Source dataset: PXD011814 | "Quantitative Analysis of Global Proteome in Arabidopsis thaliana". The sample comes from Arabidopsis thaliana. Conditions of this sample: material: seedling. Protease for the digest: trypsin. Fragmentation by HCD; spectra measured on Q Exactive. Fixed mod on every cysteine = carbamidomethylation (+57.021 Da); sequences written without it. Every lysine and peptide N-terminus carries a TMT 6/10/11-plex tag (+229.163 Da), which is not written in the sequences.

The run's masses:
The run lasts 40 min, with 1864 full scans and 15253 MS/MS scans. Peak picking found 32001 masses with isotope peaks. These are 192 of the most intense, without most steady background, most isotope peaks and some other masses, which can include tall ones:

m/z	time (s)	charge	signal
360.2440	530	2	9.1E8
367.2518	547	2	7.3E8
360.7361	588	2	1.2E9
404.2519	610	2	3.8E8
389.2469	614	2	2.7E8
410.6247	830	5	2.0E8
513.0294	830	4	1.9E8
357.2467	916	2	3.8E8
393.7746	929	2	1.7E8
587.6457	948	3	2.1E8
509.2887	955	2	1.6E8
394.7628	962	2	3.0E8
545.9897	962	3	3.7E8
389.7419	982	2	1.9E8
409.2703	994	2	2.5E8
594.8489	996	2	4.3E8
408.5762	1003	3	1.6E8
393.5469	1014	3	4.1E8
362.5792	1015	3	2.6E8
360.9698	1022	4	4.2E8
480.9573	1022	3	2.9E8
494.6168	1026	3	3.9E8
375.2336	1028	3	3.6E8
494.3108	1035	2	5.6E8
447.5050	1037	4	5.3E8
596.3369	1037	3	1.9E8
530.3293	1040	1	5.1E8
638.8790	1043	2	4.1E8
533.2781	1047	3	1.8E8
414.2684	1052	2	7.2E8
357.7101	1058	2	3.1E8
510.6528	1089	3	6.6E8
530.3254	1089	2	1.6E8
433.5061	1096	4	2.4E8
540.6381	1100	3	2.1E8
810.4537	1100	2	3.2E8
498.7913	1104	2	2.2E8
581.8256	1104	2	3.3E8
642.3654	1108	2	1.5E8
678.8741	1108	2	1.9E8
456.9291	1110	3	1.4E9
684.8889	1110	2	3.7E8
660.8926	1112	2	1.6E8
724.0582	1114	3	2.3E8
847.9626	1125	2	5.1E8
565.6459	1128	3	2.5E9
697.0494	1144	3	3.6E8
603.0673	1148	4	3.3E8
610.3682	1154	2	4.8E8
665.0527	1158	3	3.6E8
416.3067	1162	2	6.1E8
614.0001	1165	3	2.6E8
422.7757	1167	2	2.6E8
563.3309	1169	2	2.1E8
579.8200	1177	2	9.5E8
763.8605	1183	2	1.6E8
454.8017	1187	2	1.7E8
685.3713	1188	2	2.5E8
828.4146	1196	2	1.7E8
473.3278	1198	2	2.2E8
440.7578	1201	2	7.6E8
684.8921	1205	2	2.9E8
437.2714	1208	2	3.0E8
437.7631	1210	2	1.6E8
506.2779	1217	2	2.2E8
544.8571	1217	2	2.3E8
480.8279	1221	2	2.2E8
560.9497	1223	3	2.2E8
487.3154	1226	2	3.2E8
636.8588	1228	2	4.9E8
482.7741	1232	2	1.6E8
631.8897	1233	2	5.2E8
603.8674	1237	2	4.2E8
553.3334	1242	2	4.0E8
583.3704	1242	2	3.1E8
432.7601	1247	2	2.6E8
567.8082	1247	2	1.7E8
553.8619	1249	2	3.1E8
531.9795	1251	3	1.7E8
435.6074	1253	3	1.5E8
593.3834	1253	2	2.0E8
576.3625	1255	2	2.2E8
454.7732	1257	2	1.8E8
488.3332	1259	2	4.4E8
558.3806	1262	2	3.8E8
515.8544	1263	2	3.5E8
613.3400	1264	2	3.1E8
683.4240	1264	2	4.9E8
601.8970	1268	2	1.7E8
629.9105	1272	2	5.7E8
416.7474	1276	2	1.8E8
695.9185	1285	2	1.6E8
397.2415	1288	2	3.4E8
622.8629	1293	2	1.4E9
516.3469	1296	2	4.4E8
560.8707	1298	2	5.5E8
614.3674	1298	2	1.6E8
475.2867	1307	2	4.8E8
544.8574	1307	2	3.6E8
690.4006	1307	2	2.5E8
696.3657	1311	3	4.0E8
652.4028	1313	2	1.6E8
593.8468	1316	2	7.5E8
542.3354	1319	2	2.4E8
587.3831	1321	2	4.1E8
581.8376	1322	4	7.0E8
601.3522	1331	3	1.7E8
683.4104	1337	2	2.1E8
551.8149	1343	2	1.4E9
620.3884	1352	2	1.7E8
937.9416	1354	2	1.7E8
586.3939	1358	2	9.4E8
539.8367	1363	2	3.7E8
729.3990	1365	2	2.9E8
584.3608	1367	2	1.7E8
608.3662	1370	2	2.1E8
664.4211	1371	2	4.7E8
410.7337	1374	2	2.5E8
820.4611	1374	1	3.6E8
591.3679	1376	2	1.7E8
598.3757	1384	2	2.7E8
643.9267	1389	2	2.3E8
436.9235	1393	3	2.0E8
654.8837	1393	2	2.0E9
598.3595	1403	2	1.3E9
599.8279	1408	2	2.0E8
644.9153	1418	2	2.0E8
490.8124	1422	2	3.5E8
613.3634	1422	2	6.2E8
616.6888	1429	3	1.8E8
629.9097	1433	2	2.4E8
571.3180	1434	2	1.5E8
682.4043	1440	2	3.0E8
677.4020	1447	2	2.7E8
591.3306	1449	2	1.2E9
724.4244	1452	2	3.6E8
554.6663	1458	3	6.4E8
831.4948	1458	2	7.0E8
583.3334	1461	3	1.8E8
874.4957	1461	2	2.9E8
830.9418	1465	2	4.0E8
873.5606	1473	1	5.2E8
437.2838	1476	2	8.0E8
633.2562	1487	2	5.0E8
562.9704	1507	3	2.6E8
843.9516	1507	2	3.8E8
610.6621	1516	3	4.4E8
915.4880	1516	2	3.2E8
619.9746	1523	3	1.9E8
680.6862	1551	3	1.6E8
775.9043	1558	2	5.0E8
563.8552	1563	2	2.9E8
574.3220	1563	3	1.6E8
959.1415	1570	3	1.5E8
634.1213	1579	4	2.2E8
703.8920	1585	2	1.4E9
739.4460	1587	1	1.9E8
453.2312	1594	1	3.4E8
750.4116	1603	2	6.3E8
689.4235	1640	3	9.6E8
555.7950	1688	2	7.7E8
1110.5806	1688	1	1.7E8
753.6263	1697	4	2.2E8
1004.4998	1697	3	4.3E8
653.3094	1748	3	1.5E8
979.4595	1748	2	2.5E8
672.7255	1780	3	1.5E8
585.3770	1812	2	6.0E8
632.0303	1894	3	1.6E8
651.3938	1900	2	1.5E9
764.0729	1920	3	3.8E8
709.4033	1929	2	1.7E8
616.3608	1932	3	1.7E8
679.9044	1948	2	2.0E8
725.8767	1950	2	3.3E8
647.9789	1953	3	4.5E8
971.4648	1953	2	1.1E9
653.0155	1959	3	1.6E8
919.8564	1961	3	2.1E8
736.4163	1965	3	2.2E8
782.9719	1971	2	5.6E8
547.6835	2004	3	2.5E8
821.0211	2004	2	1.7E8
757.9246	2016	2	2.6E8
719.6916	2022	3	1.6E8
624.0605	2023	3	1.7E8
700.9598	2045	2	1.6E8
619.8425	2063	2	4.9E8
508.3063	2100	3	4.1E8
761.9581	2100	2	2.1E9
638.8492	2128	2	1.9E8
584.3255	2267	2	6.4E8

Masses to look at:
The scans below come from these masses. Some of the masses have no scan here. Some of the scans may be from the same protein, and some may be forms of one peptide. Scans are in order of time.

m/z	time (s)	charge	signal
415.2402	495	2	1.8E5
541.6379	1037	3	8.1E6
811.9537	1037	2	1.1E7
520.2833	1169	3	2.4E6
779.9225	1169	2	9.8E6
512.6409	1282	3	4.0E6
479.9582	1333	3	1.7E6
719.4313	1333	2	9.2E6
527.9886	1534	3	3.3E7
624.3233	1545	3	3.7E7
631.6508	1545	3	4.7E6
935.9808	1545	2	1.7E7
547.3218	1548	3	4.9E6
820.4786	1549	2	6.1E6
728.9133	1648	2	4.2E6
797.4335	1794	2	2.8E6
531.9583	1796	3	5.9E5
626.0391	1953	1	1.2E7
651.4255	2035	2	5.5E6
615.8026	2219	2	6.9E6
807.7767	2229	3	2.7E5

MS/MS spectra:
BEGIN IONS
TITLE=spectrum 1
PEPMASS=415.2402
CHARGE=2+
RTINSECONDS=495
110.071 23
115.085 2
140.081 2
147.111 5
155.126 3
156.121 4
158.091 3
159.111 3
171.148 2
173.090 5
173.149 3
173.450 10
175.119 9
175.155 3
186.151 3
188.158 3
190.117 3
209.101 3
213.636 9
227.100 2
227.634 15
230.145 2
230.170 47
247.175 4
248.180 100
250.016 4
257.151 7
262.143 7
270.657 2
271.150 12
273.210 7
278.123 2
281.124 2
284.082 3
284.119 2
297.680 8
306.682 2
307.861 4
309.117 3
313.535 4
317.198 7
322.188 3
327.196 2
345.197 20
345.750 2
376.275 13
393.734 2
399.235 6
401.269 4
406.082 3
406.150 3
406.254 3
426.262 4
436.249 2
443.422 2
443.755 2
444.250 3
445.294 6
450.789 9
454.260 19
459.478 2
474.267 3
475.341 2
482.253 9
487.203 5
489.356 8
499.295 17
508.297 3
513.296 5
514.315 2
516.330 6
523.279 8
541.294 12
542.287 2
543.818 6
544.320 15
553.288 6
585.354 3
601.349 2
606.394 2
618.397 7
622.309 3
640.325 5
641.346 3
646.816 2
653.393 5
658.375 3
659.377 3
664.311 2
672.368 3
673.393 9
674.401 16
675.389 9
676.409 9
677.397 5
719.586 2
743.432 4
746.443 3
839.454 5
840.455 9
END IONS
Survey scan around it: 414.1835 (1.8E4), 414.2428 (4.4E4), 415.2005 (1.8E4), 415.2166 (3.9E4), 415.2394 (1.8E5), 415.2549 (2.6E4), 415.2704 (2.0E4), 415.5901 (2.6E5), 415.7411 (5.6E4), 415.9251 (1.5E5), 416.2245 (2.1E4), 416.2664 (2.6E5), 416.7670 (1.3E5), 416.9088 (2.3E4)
Possible identities: unknown

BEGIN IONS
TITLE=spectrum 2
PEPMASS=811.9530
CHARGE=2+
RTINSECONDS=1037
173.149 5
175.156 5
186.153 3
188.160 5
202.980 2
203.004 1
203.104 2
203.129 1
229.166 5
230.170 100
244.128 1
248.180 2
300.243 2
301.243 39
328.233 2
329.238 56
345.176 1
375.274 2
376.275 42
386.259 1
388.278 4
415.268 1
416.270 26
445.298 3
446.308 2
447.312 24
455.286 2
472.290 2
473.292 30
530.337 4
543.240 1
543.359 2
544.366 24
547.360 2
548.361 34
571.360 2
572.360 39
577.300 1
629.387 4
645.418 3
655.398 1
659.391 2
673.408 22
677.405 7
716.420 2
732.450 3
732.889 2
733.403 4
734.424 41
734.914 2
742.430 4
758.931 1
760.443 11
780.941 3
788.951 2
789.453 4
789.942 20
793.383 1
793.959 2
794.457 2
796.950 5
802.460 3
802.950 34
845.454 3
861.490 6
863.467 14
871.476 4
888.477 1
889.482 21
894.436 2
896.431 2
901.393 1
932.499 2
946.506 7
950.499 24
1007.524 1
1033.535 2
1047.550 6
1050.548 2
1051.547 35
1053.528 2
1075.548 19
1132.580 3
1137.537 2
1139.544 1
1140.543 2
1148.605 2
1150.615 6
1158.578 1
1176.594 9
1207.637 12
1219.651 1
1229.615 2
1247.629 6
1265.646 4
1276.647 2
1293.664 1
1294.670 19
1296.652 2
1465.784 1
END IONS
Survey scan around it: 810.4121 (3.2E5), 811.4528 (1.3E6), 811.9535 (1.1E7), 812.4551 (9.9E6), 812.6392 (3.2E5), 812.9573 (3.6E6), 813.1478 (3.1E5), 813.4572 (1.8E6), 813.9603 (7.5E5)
Possible identities:
  VSGVTSEGETAK | 99%
From: Guanosine nucleotide diphosphate dissociation inhibitor 1 (GDI1, Q96254)
Interpreted peaks:
230.170  tag ion
244.128  internal-SGV
301.243  a1
329.238  b1
345.176  internal-SGVT
376.275  y1
388.278  a2
416.270  b2
445.298  a3
447.312  y2
455.286  b3-18
473.292  b3
544.366  a4
548.361  y3
572.360  b4
645.418  a5
655.398  b5-18
659.391  y4-18
673.408  b5
677.405  y4
716.420  y5-18
732.450  a6
734.424  y5
742.430  b6-18
760.443  b6
802.950  p-18^2+
845.454  y6-18
861.490  a7
863.467  y6
871.476  b7-18
889.482  b7
946.506  b8
950.499  y7
1033.535  y8-18
1047.550  a9
1051.547  y8
1075.548  b9
1148.605  a10
1150.615  y9
1158.578  b10-18
1176.594  b10
1207.637  y10
1229.615  b11-18
1247.629  b11
1276.647  y11-18
1294.670  y11

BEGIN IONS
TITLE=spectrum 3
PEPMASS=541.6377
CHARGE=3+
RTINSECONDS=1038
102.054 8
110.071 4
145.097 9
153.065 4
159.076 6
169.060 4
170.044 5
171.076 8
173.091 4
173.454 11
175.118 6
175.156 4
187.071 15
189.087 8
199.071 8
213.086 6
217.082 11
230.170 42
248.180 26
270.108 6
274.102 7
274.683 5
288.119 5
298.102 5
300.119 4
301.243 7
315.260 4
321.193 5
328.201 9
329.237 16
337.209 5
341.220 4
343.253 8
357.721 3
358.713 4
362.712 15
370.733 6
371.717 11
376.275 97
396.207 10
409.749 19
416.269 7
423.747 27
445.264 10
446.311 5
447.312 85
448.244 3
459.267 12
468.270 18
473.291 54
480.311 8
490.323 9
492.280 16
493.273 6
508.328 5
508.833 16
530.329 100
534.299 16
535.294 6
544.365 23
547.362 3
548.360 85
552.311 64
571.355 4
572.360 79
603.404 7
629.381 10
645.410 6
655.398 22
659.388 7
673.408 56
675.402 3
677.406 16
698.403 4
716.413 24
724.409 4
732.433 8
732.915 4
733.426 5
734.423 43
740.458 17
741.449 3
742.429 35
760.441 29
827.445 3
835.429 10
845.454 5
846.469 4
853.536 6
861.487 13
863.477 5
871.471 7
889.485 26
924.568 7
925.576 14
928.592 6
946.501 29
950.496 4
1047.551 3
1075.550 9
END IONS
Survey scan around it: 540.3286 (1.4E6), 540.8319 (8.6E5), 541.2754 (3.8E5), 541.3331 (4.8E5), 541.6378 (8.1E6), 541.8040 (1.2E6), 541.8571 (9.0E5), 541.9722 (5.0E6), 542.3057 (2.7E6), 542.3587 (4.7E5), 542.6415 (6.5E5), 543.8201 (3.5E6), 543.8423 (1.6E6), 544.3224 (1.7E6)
The same neutral mass as scan 2, in a different charge state and at about the same time. Recurring here: scan 2's b8, b9, y1, y2, y3, y4, y5 and y7.
Possible identities:
  VSGVTSEGETAK | 99%
From: Guanosine nucleotide diphosphate dissociation inhibitor 1 (GDI1, Q96254)
Interpreted peaks:
102.054  imm(E)
145.097  internal-TA-28
159.076  internal-EG-28
169.060  internal-EG-18
171.076  internal-TS-18
173.091  internal-TA
187.071  internal-EG
189.087  internal-TS
199.071  internal-SE-18
217.082  internal-SE
230.170  tag ion
270.108  internal-GET-18
274.102  internal-SEG
274.683  y3^2+
288.119  internal-GET
301.243  a1
329.237  b1
358.713  y5-18^2+
376.275  y1
416.269  b2
447.312  y2
473.291  b3
544.365  a4
548.360  y3
572.360  b4
645.410  a5
655.398  b5-18
659.388  y4-18
673.408  b5
677.406  y4
716.413  y5-18
734.423  y5
742.429  b6-18
760.441  b6
845.454  y6-18
861.487  a7
871.471  b7-18
889.485  b7
946.501  b8
950.496  y7
1047.551  a9
1075.550  b9

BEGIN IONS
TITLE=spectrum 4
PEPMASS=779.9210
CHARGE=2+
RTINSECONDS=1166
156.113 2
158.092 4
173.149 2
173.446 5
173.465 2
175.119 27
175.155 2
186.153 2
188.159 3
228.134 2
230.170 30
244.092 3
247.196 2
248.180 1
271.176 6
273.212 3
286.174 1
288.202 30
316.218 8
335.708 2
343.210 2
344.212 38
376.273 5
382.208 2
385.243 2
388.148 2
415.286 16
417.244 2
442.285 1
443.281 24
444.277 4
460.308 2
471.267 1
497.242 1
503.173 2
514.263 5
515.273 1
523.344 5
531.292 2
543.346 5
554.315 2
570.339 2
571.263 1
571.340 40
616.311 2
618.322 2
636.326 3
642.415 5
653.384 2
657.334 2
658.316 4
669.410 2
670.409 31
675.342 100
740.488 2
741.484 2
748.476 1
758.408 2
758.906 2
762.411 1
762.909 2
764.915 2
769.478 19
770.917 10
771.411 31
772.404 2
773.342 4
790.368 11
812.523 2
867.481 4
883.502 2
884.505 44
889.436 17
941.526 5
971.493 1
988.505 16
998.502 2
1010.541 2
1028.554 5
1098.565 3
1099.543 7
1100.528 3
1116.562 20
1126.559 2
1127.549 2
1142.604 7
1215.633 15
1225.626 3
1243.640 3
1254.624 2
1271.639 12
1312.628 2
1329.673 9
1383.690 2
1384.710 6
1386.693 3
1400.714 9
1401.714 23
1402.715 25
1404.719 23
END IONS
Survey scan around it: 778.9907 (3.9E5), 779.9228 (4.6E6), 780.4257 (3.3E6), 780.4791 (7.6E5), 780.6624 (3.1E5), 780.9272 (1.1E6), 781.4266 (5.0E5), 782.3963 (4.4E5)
Possible identities:
  NVQVVDGSNELR | 99%
From: AT2G44210 protein (At2g44210, B9DGK6)
Interpreted peaks:
158.092  y1-17
175.119  y1
228.134  internal-VQ
230.170  tag ion
244.092  internal-NE
271.176  y2-17
288.202  y2
316.218  a1
344.212  b1
388.148  internal-GSNE
415.286  a2
417.244  y3
443.281  b2
514.263  y4-17
531.292  y4
543.346  a3
554.315  b3-17
571.340  b3
618.322  y5
642.415  a4
653.384  b4-17
657.334  y6-18
658.316  y6-17
670.409  b4
675.342  y6
741.484  a5
769.478  b5
770.917  p-18^2+
771.411  p-17^2+
773.342  y7-17
790.368  y7
867.481  b6-17
884.505  b6
889.436  y8
941.526  b7
988.505  y9
1010.541  b8-18
1028.554  b8
1099.543  y10-17
1116.562  y10
1142.604  b9
1215.633  y11
1243.640  a10
1254.624  b10-17
1271.639  b10

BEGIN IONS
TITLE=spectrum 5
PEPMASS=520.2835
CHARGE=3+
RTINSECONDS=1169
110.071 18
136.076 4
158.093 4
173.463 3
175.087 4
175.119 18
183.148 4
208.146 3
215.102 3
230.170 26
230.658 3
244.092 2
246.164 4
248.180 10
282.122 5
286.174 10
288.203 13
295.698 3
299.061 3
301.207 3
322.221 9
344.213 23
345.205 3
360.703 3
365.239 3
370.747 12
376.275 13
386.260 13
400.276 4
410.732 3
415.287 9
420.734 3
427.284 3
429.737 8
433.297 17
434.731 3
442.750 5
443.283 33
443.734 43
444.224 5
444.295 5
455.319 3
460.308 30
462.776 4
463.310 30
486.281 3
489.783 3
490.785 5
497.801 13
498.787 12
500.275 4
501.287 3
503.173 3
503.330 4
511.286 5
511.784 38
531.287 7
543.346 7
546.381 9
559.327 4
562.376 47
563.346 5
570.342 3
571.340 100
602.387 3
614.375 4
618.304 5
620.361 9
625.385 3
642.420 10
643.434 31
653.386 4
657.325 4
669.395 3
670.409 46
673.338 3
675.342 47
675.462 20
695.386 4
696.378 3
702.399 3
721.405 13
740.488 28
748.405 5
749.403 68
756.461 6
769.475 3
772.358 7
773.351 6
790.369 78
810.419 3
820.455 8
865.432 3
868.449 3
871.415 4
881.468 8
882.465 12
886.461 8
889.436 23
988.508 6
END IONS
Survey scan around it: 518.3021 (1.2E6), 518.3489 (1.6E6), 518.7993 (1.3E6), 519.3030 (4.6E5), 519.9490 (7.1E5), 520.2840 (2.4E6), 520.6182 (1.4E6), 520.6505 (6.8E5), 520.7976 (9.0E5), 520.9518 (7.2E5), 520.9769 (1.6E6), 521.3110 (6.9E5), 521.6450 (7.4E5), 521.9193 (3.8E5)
The same neutral mass as scan 4, in a different charge state and at about the same time. Shared peaks include scan 4's b5, y1, y2, y4, y6, y7, y8 and y9.
Possible identities:
  NVQVVDGSNELR | 99%
From: AT2G44210 protein (At2g44210, B9DGK6)
Interpreted peaks:
158.093  y1-17
175.119  y1
230.170  tag ion
288.203  y2
344.213  b1
415.287  a2
443.283  b2
531.287  y4
543.346  a3
571.340  b3
653.386  b4-17
657.325  y6-18
670.409  b4
675.342  y6
769.475  b5
772.358  y7-18
790.369  y7
889.436  y8
988.508  y9

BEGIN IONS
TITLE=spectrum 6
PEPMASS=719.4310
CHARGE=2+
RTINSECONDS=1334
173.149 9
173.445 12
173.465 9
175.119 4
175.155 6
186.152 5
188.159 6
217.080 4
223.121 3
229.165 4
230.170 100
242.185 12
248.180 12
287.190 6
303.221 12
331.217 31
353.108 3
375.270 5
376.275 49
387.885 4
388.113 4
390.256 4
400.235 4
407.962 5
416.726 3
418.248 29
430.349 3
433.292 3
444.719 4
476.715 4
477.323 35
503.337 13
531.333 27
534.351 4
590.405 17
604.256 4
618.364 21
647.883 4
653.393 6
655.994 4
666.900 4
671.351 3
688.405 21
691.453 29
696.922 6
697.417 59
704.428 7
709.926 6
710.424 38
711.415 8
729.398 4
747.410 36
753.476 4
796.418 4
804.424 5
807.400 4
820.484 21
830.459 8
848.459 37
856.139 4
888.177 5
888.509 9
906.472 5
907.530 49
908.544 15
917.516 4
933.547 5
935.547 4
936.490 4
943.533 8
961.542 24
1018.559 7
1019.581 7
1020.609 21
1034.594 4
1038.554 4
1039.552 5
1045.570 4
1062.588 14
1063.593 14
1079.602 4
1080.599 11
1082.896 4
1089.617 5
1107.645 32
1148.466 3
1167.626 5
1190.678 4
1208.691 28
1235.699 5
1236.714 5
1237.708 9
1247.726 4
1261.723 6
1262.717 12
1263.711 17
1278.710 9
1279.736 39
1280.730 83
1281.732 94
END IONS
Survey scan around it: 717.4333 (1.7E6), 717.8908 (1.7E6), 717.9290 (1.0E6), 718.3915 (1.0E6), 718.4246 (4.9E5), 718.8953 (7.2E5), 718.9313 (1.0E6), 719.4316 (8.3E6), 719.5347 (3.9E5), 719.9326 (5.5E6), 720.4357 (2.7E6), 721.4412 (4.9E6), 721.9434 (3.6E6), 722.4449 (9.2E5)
Possible identities:
  TSLSETLTK | 99%
From: HSR201 like protein (At4g15390, Q0WLD8)
Interpreted peaks:
217.080  internal-SE
230.170  tag ion
303.221  a1
331.217  b1
376.275  y1
390.256  a2
400.235  b2-18
418.248  b2
477.323  y2
503.337  a3
531.333  b3
590.405  y3
618.364  b4
691.453  y4
710.424  p-18^2+
729.398  b5-18
747.410  b5
848.459  b6
907.530  y6
933.547  a7
943.533  b7-18
961.542  b7
1020.609  y7
1034.594  a8
1062.588  b8
1063.593  b8 13C
1107.645  y8

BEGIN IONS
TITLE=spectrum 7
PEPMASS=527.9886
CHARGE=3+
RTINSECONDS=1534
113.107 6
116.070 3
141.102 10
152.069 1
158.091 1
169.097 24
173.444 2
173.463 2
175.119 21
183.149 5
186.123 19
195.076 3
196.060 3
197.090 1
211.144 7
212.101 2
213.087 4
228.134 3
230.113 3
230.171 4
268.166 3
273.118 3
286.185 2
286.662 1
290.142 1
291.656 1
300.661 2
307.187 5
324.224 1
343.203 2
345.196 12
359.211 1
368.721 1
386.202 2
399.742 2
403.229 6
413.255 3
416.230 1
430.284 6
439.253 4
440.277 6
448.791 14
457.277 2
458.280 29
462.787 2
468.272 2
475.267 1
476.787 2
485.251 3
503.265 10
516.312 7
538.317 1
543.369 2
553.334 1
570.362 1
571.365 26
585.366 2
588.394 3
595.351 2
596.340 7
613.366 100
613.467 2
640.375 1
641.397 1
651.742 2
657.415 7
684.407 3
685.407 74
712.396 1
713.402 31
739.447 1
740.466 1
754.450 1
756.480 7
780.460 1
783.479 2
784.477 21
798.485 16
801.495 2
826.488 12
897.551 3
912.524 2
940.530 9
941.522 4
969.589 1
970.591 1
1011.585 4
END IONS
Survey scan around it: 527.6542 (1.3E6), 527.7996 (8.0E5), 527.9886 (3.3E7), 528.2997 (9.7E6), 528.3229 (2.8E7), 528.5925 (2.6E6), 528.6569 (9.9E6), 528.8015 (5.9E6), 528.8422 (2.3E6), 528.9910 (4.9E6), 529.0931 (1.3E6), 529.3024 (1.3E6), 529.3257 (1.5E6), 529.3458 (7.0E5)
Possible identities: unidentified

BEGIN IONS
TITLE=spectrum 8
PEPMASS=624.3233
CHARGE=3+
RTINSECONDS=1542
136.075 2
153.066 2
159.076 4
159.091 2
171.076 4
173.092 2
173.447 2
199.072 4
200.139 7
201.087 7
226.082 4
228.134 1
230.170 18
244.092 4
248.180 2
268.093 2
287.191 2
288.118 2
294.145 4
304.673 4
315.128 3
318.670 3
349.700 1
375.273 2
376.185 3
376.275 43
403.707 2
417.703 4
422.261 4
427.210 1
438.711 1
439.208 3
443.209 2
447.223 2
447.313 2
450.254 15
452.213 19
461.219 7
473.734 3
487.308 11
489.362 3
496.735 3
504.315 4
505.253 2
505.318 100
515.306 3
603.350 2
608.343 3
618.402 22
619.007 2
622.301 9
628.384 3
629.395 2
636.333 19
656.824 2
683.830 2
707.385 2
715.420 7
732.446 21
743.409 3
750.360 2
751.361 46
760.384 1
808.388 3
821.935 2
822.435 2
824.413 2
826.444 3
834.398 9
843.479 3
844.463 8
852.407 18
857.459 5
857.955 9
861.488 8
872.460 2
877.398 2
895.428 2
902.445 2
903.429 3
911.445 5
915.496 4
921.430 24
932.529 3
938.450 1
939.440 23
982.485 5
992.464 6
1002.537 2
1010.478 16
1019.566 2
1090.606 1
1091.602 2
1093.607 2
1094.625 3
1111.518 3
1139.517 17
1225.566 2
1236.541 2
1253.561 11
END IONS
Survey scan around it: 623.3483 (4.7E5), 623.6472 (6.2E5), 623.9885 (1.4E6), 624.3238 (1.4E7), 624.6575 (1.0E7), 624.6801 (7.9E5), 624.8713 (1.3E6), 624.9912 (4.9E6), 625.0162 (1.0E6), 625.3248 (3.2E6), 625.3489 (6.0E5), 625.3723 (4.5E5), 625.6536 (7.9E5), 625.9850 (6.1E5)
Possible identities:
  GYWDTSAENIEK | 99%
From: Magnesium-chelatase subunit ChlH, chloroplastic (CHLH, Q9FNB0)
Interpreted peaks:
136.075  imm(Y)
159.076  internal-SA
159.091  imm(W)
173.092  internal-AE-28
200.139  internal-NI-28
201.087  internal-AE
226.082  internal-EN-18
228.134  internal-NI
230.170  tag ion
244.092  internal-EN
287.191  b1
288.118  internal-SAE
315.128  internal-AEN
376.275  y1
422.261  a2
450.254  b2
487.308  y2-18
505.318  y2
608.343  a3
618.402  y3
636.333  b3
715.420  y4-17
732.446  y4
751.361  b4
824.413  a5
834.398  b5-18
843.479  y5-18
844.463  y5-17
852.407  b5
861.488  y5
911.445  a6
915.496  y6-17
921.430  b6-18
932.529  y6
939.440  b6
982.485  a7
992.464  b7-18
1002.537  y7-17
1010.478  b7
1111.518  a8
1139.517  b8
1225.566  a9
1236.541  b9-17
1253.561  b9

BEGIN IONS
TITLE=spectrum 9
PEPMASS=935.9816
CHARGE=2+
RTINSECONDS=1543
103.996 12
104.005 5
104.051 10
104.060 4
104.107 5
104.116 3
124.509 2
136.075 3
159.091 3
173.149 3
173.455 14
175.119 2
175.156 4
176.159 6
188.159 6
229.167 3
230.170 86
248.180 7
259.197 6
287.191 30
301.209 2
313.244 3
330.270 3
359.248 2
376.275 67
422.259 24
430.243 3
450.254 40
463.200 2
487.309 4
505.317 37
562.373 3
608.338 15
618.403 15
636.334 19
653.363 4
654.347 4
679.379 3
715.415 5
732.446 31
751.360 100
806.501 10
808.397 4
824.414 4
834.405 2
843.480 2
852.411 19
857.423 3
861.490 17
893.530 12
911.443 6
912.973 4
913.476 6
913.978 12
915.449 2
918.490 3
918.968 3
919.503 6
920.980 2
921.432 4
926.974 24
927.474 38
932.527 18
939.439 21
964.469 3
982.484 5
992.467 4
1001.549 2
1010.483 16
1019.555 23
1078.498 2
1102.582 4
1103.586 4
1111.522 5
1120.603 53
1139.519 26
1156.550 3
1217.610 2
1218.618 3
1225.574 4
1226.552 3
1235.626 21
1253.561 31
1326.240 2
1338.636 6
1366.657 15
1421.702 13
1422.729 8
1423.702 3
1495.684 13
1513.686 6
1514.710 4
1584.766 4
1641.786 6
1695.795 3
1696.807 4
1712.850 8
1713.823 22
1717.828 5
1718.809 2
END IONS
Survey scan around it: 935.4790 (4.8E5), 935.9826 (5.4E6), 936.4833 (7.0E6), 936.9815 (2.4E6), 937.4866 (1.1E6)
Same neutral mass as scan 8, at another charge and at about the same time. Recurring here: that scan's b8, b9, y1, y2, y3, y4, y5 and y6.
Possible identities:
  GYWDTSAENIEK | 99%
From: Magnesium-chelatase subunit ChlH, chloroplastic (CHLH, Q9FNB0)
Interpreted peaks:
136.075  imm(Y)
159.091  imm(W)
230.170  tag ion
259.197  a1
287.191  b1
359.248  y1-17
376.275  y1
422.259  a2
450.254  b2
487.309  y2-18
505.317  y2
608.338  a3
618.403  y3
636.334  b3
715.415  y4-17
732.446  y4
751.360  b4
824.414  a5
834.405  b5-18
843.480  y5-18
852.411  b5
861.490  y5
911.443  a6
921.432  b6-18
926.974  p-18^2+
927.474  p-17^2+
932.527  y6
939.439  b6
982.484  a7
992.467  b7-18
1001.549  y7-18
1010.483  b7
1019.555  y7
1102.582  y8-18
1103.586  y8-17
1111.522  a8
1120.603  y8
1139.519  b8
1217.610  y9-18
1218.618  y9-17
1225.574  a9
1235.626  y9
1253.561  b9
1366.657  b10
1421.702  y10
1495.684  b11
1584.766  y11

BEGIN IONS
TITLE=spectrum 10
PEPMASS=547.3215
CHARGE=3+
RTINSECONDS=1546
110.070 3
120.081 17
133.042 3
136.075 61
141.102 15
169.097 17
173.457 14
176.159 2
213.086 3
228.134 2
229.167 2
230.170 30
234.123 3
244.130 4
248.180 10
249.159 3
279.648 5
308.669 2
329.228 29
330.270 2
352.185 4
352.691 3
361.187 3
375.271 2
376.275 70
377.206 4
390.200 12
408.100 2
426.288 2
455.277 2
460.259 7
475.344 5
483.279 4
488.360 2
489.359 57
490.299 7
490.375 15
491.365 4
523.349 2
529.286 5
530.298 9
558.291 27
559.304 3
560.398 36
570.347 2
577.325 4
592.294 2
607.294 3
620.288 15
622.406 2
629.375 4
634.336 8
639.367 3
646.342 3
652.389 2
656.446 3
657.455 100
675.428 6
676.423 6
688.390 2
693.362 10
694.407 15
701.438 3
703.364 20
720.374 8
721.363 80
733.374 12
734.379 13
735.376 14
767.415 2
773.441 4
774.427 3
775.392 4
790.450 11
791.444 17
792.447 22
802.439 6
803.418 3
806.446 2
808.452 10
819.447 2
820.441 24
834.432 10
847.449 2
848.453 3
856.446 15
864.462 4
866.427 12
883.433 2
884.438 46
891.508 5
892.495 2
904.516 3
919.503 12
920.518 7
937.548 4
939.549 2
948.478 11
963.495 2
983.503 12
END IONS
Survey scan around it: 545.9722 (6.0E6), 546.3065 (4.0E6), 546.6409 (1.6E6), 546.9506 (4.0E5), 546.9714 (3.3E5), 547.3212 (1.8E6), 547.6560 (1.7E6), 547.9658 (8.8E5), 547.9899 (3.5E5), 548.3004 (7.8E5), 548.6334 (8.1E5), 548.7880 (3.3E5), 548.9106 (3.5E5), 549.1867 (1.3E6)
Possible identities:
  M[Oxidation]ISGSYVPALK | 99%
From: Magnesium-chelatase subunit ChlH, chloroplastic (CHLH, Q9FNB0)
Interpreted peaks:
136.075  imm(Y)
141.102  internal-PA-28
169.097  internal-PA
230.170  tag ion
329.228  y4^2+
376.275  y1
377.206  b1
426.288  b2-64
489.359  y2
559.304  b3-18
560.398  y3
570.347  b4-64
577.325  b3
634.336  b4
657.455  y4
703.364  b5-18
721.363  b5
820.441  b6-64
856.446  a6
866.427  b6-18
884.438  b6
919.503  b7-64
983.503  b7
Probable co-eluting peptide: TECLIDGELK, charge 3, m/z 545.97; its peaks: b2 460.259, b3 620.288, y4 675.428, b4 733.374, y5 790.450

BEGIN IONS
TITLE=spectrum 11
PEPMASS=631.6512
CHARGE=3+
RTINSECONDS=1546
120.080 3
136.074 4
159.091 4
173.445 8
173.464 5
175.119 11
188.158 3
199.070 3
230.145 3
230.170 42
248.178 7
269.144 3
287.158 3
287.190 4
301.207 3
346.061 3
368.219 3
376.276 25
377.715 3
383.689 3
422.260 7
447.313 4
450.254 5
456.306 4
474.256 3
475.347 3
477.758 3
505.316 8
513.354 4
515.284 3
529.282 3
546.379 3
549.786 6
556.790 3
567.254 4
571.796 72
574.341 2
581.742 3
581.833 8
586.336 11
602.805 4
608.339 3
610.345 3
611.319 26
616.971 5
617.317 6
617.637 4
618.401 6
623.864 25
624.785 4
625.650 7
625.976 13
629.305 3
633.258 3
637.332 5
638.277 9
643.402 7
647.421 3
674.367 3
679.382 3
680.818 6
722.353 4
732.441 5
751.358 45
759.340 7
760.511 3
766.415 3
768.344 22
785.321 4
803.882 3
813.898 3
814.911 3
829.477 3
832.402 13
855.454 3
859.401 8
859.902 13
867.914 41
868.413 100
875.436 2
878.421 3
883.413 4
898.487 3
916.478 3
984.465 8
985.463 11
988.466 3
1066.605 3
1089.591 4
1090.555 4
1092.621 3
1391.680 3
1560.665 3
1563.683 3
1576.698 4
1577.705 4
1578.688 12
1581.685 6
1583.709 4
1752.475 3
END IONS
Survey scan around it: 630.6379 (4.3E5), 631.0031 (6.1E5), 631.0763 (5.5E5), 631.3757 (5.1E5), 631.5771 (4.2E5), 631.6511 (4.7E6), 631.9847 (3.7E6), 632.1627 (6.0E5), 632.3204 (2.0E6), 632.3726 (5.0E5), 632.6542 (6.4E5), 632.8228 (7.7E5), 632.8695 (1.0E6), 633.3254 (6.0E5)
Against scan 9, the neutral mass is about 21.98 Da heavier. Shared peaks include that scan's b1, b2, b4, y1, y2, y3 and y4.
Possible identities:
  GYWDTSAENIEK plus a sodium ion in place of a proton (+21.982 Da), site not determined | 90%
From: Magnesium-chelatase subunit ChlH, chloroplastic (CHLH, Q9FNB0)
Interpreted peaks:
136.074  imm(Y)
159.091  imm(W)
230.170  tag ion
287.190  b1
376.276  y1
422.260  a2
450.254  b2
477.758  y6^2+
505.316  y2
571.796  y8^2+
608.339  a3
618.401  y3
625.650  p-18^3+
625.976  p-17^3+
629.305  y9^2+
722.353  y10^2+
732.441  y4
751.358  b4
803.882  y11^2+

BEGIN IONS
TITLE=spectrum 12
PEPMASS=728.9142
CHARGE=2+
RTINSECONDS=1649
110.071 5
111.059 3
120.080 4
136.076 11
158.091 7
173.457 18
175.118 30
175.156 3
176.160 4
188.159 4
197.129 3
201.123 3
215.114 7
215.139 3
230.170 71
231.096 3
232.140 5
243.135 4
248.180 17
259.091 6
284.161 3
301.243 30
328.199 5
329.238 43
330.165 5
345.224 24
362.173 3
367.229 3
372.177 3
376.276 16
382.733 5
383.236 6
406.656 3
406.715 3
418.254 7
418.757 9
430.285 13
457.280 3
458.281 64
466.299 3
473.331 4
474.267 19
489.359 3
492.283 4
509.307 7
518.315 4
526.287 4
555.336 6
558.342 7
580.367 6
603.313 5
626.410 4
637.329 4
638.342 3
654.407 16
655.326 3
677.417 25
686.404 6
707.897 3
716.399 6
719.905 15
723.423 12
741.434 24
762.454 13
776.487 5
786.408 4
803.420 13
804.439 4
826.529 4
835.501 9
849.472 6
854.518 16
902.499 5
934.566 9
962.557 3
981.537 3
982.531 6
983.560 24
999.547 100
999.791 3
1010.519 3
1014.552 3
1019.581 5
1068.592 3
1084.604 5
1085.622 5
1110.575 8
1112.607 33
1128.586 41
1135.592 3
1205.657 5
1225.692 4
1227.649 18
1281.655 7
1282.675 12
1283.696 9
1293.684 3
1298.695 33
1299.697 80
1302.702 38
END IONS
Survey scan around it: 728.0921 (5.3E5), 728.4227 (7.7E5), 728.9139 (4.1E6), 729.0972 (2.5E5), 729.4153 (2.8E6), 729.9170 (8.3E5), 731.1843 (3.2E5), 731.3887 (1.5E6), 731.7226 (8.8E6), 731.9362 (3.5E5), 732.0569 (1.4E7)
Possible identities:
  VEPVSLEELGR | 99%
From: Magnesium-chelatase subunit ChlH, chloroplastic (CHLH, Q9FNB0)
Interpreted peaks:
158.091  y1-17
175.118  y1
197.129  internal-PV
201.123  internal-SL
215.114  y2-17
215.139  internal-LE-28
230.170  tag ion
231.096  internal-EE-28
232.140  y2
243.135  internal-LE
259.091  internal-EE
284.161  internal-PVS
301.243  a1
328.199  y3-17
329.238  b1
330.165  internal-SLE
345.224  y3
372.177  internal-LEE
430.285  a2
458.281  b2
474.267  y4
526.287  internal-PVSLE
555.336  b3
603.313  y5
626.410  a4
654.407  b4
655.326  internal-PVSLEE
716.399  y6
719.905  p-18^2+
723.423  b5-18
741.434  b5
786.408  y7-17
803.420  y7
826.529  a6
854.518  b6
902.499  y8
981.537  y9-18
982.531  y9-17
983.560  b7
999.547  y9
1084.604  a8
1110.575  y10-18
1112.607  b8
1128.586  y10
1225.692  b9

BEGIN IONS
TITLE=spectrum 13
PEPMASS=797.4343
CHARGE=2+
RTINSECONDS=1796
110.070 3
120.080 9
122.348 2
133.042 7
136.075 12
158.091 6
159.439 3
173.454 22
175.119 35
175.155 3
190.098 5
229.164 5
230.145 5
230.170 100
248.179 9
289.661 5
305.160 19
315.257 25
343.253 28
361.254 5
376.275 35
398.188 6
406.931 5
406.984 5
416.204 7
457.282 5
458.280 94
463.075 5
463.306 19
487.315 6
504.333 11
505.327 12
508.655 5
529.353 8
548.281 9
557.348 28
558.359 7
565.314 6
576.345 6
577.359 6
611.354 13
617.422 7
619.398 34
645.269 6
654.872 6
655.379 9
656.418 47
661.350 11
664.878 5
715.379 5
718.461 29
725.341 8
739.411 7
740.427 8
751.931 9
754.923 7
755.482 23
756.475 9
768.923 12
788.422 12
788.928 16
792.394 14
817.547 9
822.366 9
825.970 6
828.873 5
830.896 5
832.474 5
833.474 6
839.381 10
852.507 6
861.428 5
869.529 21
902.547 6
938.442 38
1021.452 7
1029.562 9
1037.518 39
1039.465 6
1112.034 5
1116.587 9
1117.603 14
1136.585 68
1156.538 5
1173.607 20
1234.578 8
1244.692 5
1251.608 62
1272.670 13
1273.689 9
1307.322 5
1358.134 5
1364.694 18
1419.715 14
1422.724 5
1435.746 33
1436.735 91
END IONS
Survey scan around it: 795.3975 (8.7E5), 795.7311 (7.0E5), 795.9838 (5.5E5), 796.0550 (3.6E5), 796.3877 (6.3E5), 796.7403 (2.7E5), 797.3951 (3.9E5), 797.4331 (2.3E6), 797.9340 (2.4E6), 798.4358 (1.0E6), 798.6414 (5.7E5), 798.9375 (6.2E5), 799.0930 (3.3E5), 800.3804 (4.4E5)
Possible identities:
  IDVVVNCSGVFR | 99%
From: Magnesium-chelatase subunit ChlH, chloroplastic (CHLH, Q9FNB0)
Interpreted peaks:
120.080  imm(F)
133.042  imm(C(cam))
158.091  y1-17
175.119  y1
230.170  tag ion
305.160  y2-17
315.257  a1
343.253  b1
458.280  b2
529.353  a3
548.281  y5-17
557.348  b3
565.314  y5
656.418  b4
725.341  y6
755.482  b5
788.422  p-18^2+
788.928  p-17^2+
822.366  y7-17
839.381  y7
852.507  b6-17
869.529  b6
938.442  y8
1029.562  b7
1037.518  y9
1116.587  b8
1136.585  y10
1173.607  b9
1234.578  y11-17
1244.692  a10
1251.608  y11
1272.670  b10

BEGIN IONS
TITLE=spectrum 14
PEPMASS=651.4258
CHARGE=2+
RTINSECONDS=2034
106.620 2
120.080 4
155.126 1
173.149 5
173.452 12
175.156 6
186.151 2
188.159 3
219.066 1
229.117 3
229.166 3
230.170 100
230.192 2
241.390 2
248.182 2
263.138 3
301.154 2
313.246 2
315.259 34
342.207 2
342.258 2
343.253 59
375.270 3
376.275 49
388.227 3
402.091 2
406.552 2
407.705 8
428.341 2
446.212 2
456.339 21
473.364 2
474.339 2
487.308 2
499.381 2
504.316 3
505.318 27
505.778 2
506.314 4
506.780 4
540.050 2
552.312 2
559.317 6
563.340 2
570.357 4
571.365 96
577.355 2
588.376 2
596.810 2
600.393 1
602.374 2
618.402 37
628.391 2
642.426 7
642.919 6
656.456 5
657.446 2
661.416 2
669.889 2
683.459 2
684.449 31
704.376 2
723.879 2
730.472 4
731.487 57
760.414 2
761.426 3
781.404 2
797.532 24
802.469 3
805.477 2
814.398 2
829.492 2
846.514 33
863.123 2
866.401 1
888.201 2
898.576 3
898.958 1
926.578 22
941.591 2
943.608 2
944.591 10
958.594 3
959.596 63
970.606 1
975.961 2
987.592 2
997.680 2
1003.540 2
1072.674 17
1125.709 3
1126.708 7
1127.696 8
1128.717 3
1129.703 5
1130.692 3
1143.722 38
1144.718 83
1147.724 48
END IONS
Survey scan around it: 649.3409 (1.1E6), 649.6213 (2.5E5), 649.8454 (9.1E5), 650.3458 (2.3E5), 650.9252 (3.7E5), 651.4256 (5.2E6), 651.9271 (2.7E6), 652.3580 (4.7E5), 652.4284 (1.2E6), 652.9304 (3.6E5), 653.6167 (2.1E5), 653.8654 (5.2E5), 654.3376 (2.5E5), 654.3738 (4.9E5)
Possible identities:
  ILDILEK | 70%
  LLDIIEK | 5%
  ILDLIEK | 5%
  LLDLLEK | 5%
From: DNA-directed RNA polymerase subunit alpha (rpoA, P56762) (or a close relative)
Interpreted peaks, taking the likeliest candidate:
229.117  internal-LD
230.170  tag ion
315.259  a1
343.253  b1
376.275  y1
428.341  a2
456.339  b2
487.308  y2-18
505.318  y2
571.365  b3
600.393  y3-18
618.402  y3
642.426  p-18^2+
656.456  a4
684.449  b4
731.487  y4
797.532  b5
829.492  y5-17
846.514  y5
898.576  a6
926.578  b6
941.591  y6-18
959.596  y6

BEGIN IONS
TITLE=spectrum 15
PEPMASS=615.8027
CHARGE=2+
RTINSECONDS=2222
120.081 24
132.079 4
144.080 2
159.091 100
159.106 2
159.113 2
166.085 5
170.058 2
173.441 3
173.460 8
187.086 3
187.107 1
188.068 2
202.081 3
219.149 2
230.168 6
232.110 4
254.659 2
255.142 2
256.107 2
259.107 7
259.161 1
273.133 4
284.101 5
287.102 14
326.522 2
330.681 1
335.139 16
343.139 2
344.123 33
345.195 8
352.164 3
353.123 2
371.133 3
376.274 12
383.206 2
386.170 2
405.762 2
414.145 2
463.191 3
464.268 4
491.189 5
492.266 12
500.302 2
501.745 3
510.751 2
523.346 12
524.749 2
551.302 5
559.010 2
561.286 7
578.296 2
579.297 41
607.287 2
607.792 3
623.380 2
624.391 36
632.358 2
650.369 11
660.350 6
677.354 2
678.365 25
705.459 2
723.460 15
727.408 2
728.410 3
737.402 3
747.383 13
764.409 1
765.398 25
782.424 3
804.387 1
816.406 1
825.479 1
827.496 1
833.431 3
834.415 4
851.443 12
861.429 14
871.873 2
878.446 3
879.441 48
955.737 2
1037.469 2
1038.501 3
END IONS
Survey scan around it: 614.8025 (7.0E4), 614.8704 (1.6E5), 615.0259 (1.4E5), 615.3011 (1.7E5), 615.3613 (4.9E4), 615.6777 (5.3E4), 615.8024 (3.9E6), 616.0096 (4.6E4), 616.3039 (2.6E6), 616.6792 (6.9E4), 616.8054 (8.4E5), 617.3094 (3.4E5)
Possible identities:
  DFSVSNWF | 99%
From: PLASTID TRANSCRIPTIONALLY ACTIVE protein 6, chloroplastic (PTAC6, Q9XI19)
Interpreted peaks:
120.081  imm(F)
159.091  imm(W)
159.113  internal-SV-28
166.085  y1
187.107  internal-SV
202.081  internal-SN
230.168  tag ion
345.195  b1
352.164  y2
464.268  a2
492.266  b2
551.302  a3
561.286  b3-18
579.297  b3
607.287  p-17^2+
607.792  p-17^2+ 13C
650.369  a4
660.350  b4-18
678.365  b4
737.402  a5
747.383  b5-18
765.398  b5
851.443  a6
861.429  b6-18
879.441  b6

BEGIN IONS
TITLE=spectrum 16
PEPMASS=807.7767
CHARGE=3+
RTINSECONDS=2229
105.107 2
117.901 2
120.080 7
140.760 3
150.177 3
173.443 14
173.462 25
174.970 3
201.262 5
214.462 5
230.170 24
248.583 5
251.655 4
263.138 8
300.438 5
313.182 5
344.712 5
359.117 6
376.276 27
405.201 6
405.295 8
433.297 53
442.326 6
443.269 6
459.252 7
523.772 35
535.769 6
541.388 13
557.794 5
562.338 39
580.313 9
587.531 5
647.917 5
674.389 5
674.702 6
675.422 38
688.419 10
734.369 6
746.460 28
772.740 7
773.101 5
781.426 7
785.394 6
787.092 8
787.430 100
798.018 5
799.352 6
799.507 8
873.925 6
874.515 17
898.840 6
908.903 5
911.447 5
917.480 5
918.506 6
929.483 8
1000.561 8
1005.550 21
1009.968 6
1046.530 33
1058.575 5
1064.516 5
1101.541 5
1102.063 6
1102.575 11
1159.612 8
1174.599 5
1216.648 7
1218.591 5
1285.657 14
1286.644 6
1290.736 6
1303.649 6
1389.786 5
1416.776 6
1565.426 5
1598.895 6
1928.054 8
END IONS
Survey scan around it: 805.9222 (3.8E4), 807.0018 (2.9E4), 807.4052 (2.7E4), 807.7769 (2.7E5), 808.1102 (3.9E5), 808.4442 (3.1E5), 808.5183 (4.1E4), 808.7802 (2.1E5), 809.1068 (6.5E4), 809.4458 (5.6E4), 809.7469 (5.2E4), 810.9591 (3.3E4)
Possible identities:
  LVVM[Oxidation]DNELGSLMQALEGK | 99%
From: Magnesium-chelatase subunit ChlH, chloroplastic (CHLH, Q9FNB0)
Interpreted peaks:
230.170  tag ion
359.117  internal-DNE
376.276  y1
433.297  y2
442.326  b2
541.388  b3
562.338  y3
675.422  y4
688.419  b4
746.460  y5
874.515  y6
917.480  b6
1005.550  y7
1046.530  b7
1159.612  b8
1216.648  b9
1285.657  b10-18
1286.644  b10-17
1416.776  b11

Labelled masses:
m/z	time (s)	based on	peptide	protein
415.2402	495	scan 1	no label	-
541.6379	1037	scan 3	VSGVTSEGETAK	GDI1
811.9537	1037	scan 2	VSGVTSEGETAK	GDI1
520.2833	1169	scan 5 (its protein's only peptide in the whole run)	NVQVVDGSNELR	AT2G44210 protein (B9DGK6) (rests on one peptide)
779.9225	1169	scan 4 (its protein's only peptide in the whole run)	NVQVVDGSNELR	AT2G44210 protein (B9DGK6) (rests on one peptide)
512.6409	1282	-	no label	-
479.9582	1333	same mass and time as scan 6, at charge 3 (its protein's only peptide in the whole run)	TSLSETLTK	HSR201 like protein (Q0WLD8) (rests on one peptide)
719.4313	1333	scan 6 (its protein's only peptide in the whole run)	TSLSETLTK	HSR201 like protein (Q0WLD8) (rests on one peptide)
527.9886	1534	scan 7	no label	-
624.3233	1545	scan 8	GYWDTSAENIEK	CHLH
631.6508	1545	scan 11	GYWDTSAENIEK + a sodium ion in place of a proton (+21.982 Da) (site open)	CHLH
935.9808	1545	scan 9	GYWDTSAENIEK	CHLH
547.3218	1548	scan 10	M[Oxidation]ISGSYVPALK	CHLH
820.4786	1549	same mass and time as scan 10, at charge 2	M[Oxidation]ISGSYVPALK	CHLH
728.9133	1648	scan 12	VEPVSLEELGR	CHLH
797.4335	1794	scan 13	IDVVVNCSGVFR	CHLH
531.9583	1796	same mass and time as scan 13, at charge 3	IDVVVNCSGVFR	CHLH
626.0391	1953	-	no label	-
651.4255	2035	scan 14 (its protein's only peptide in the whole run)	ILDILEK (I or L uncertain)	rpoA (or a close relative) (rests on one peptide)
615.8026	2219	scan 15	DFSVSNWF	PTAC6
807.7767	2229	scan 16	LVVM[Oxidation]DNELGSLMQALEGK	CHLH

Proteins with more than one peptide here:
- Scans 8, 9, 10, 11, 12, 13 and 16: 5 peptides of Magnesium-chelatase subunit ChlH, chloroplastic (CHLH, Q9FNB0). These scans cover residues 260-270, 948-965, 1067-1077, 1080-1091 and 1353-1364 of its 1381 residues.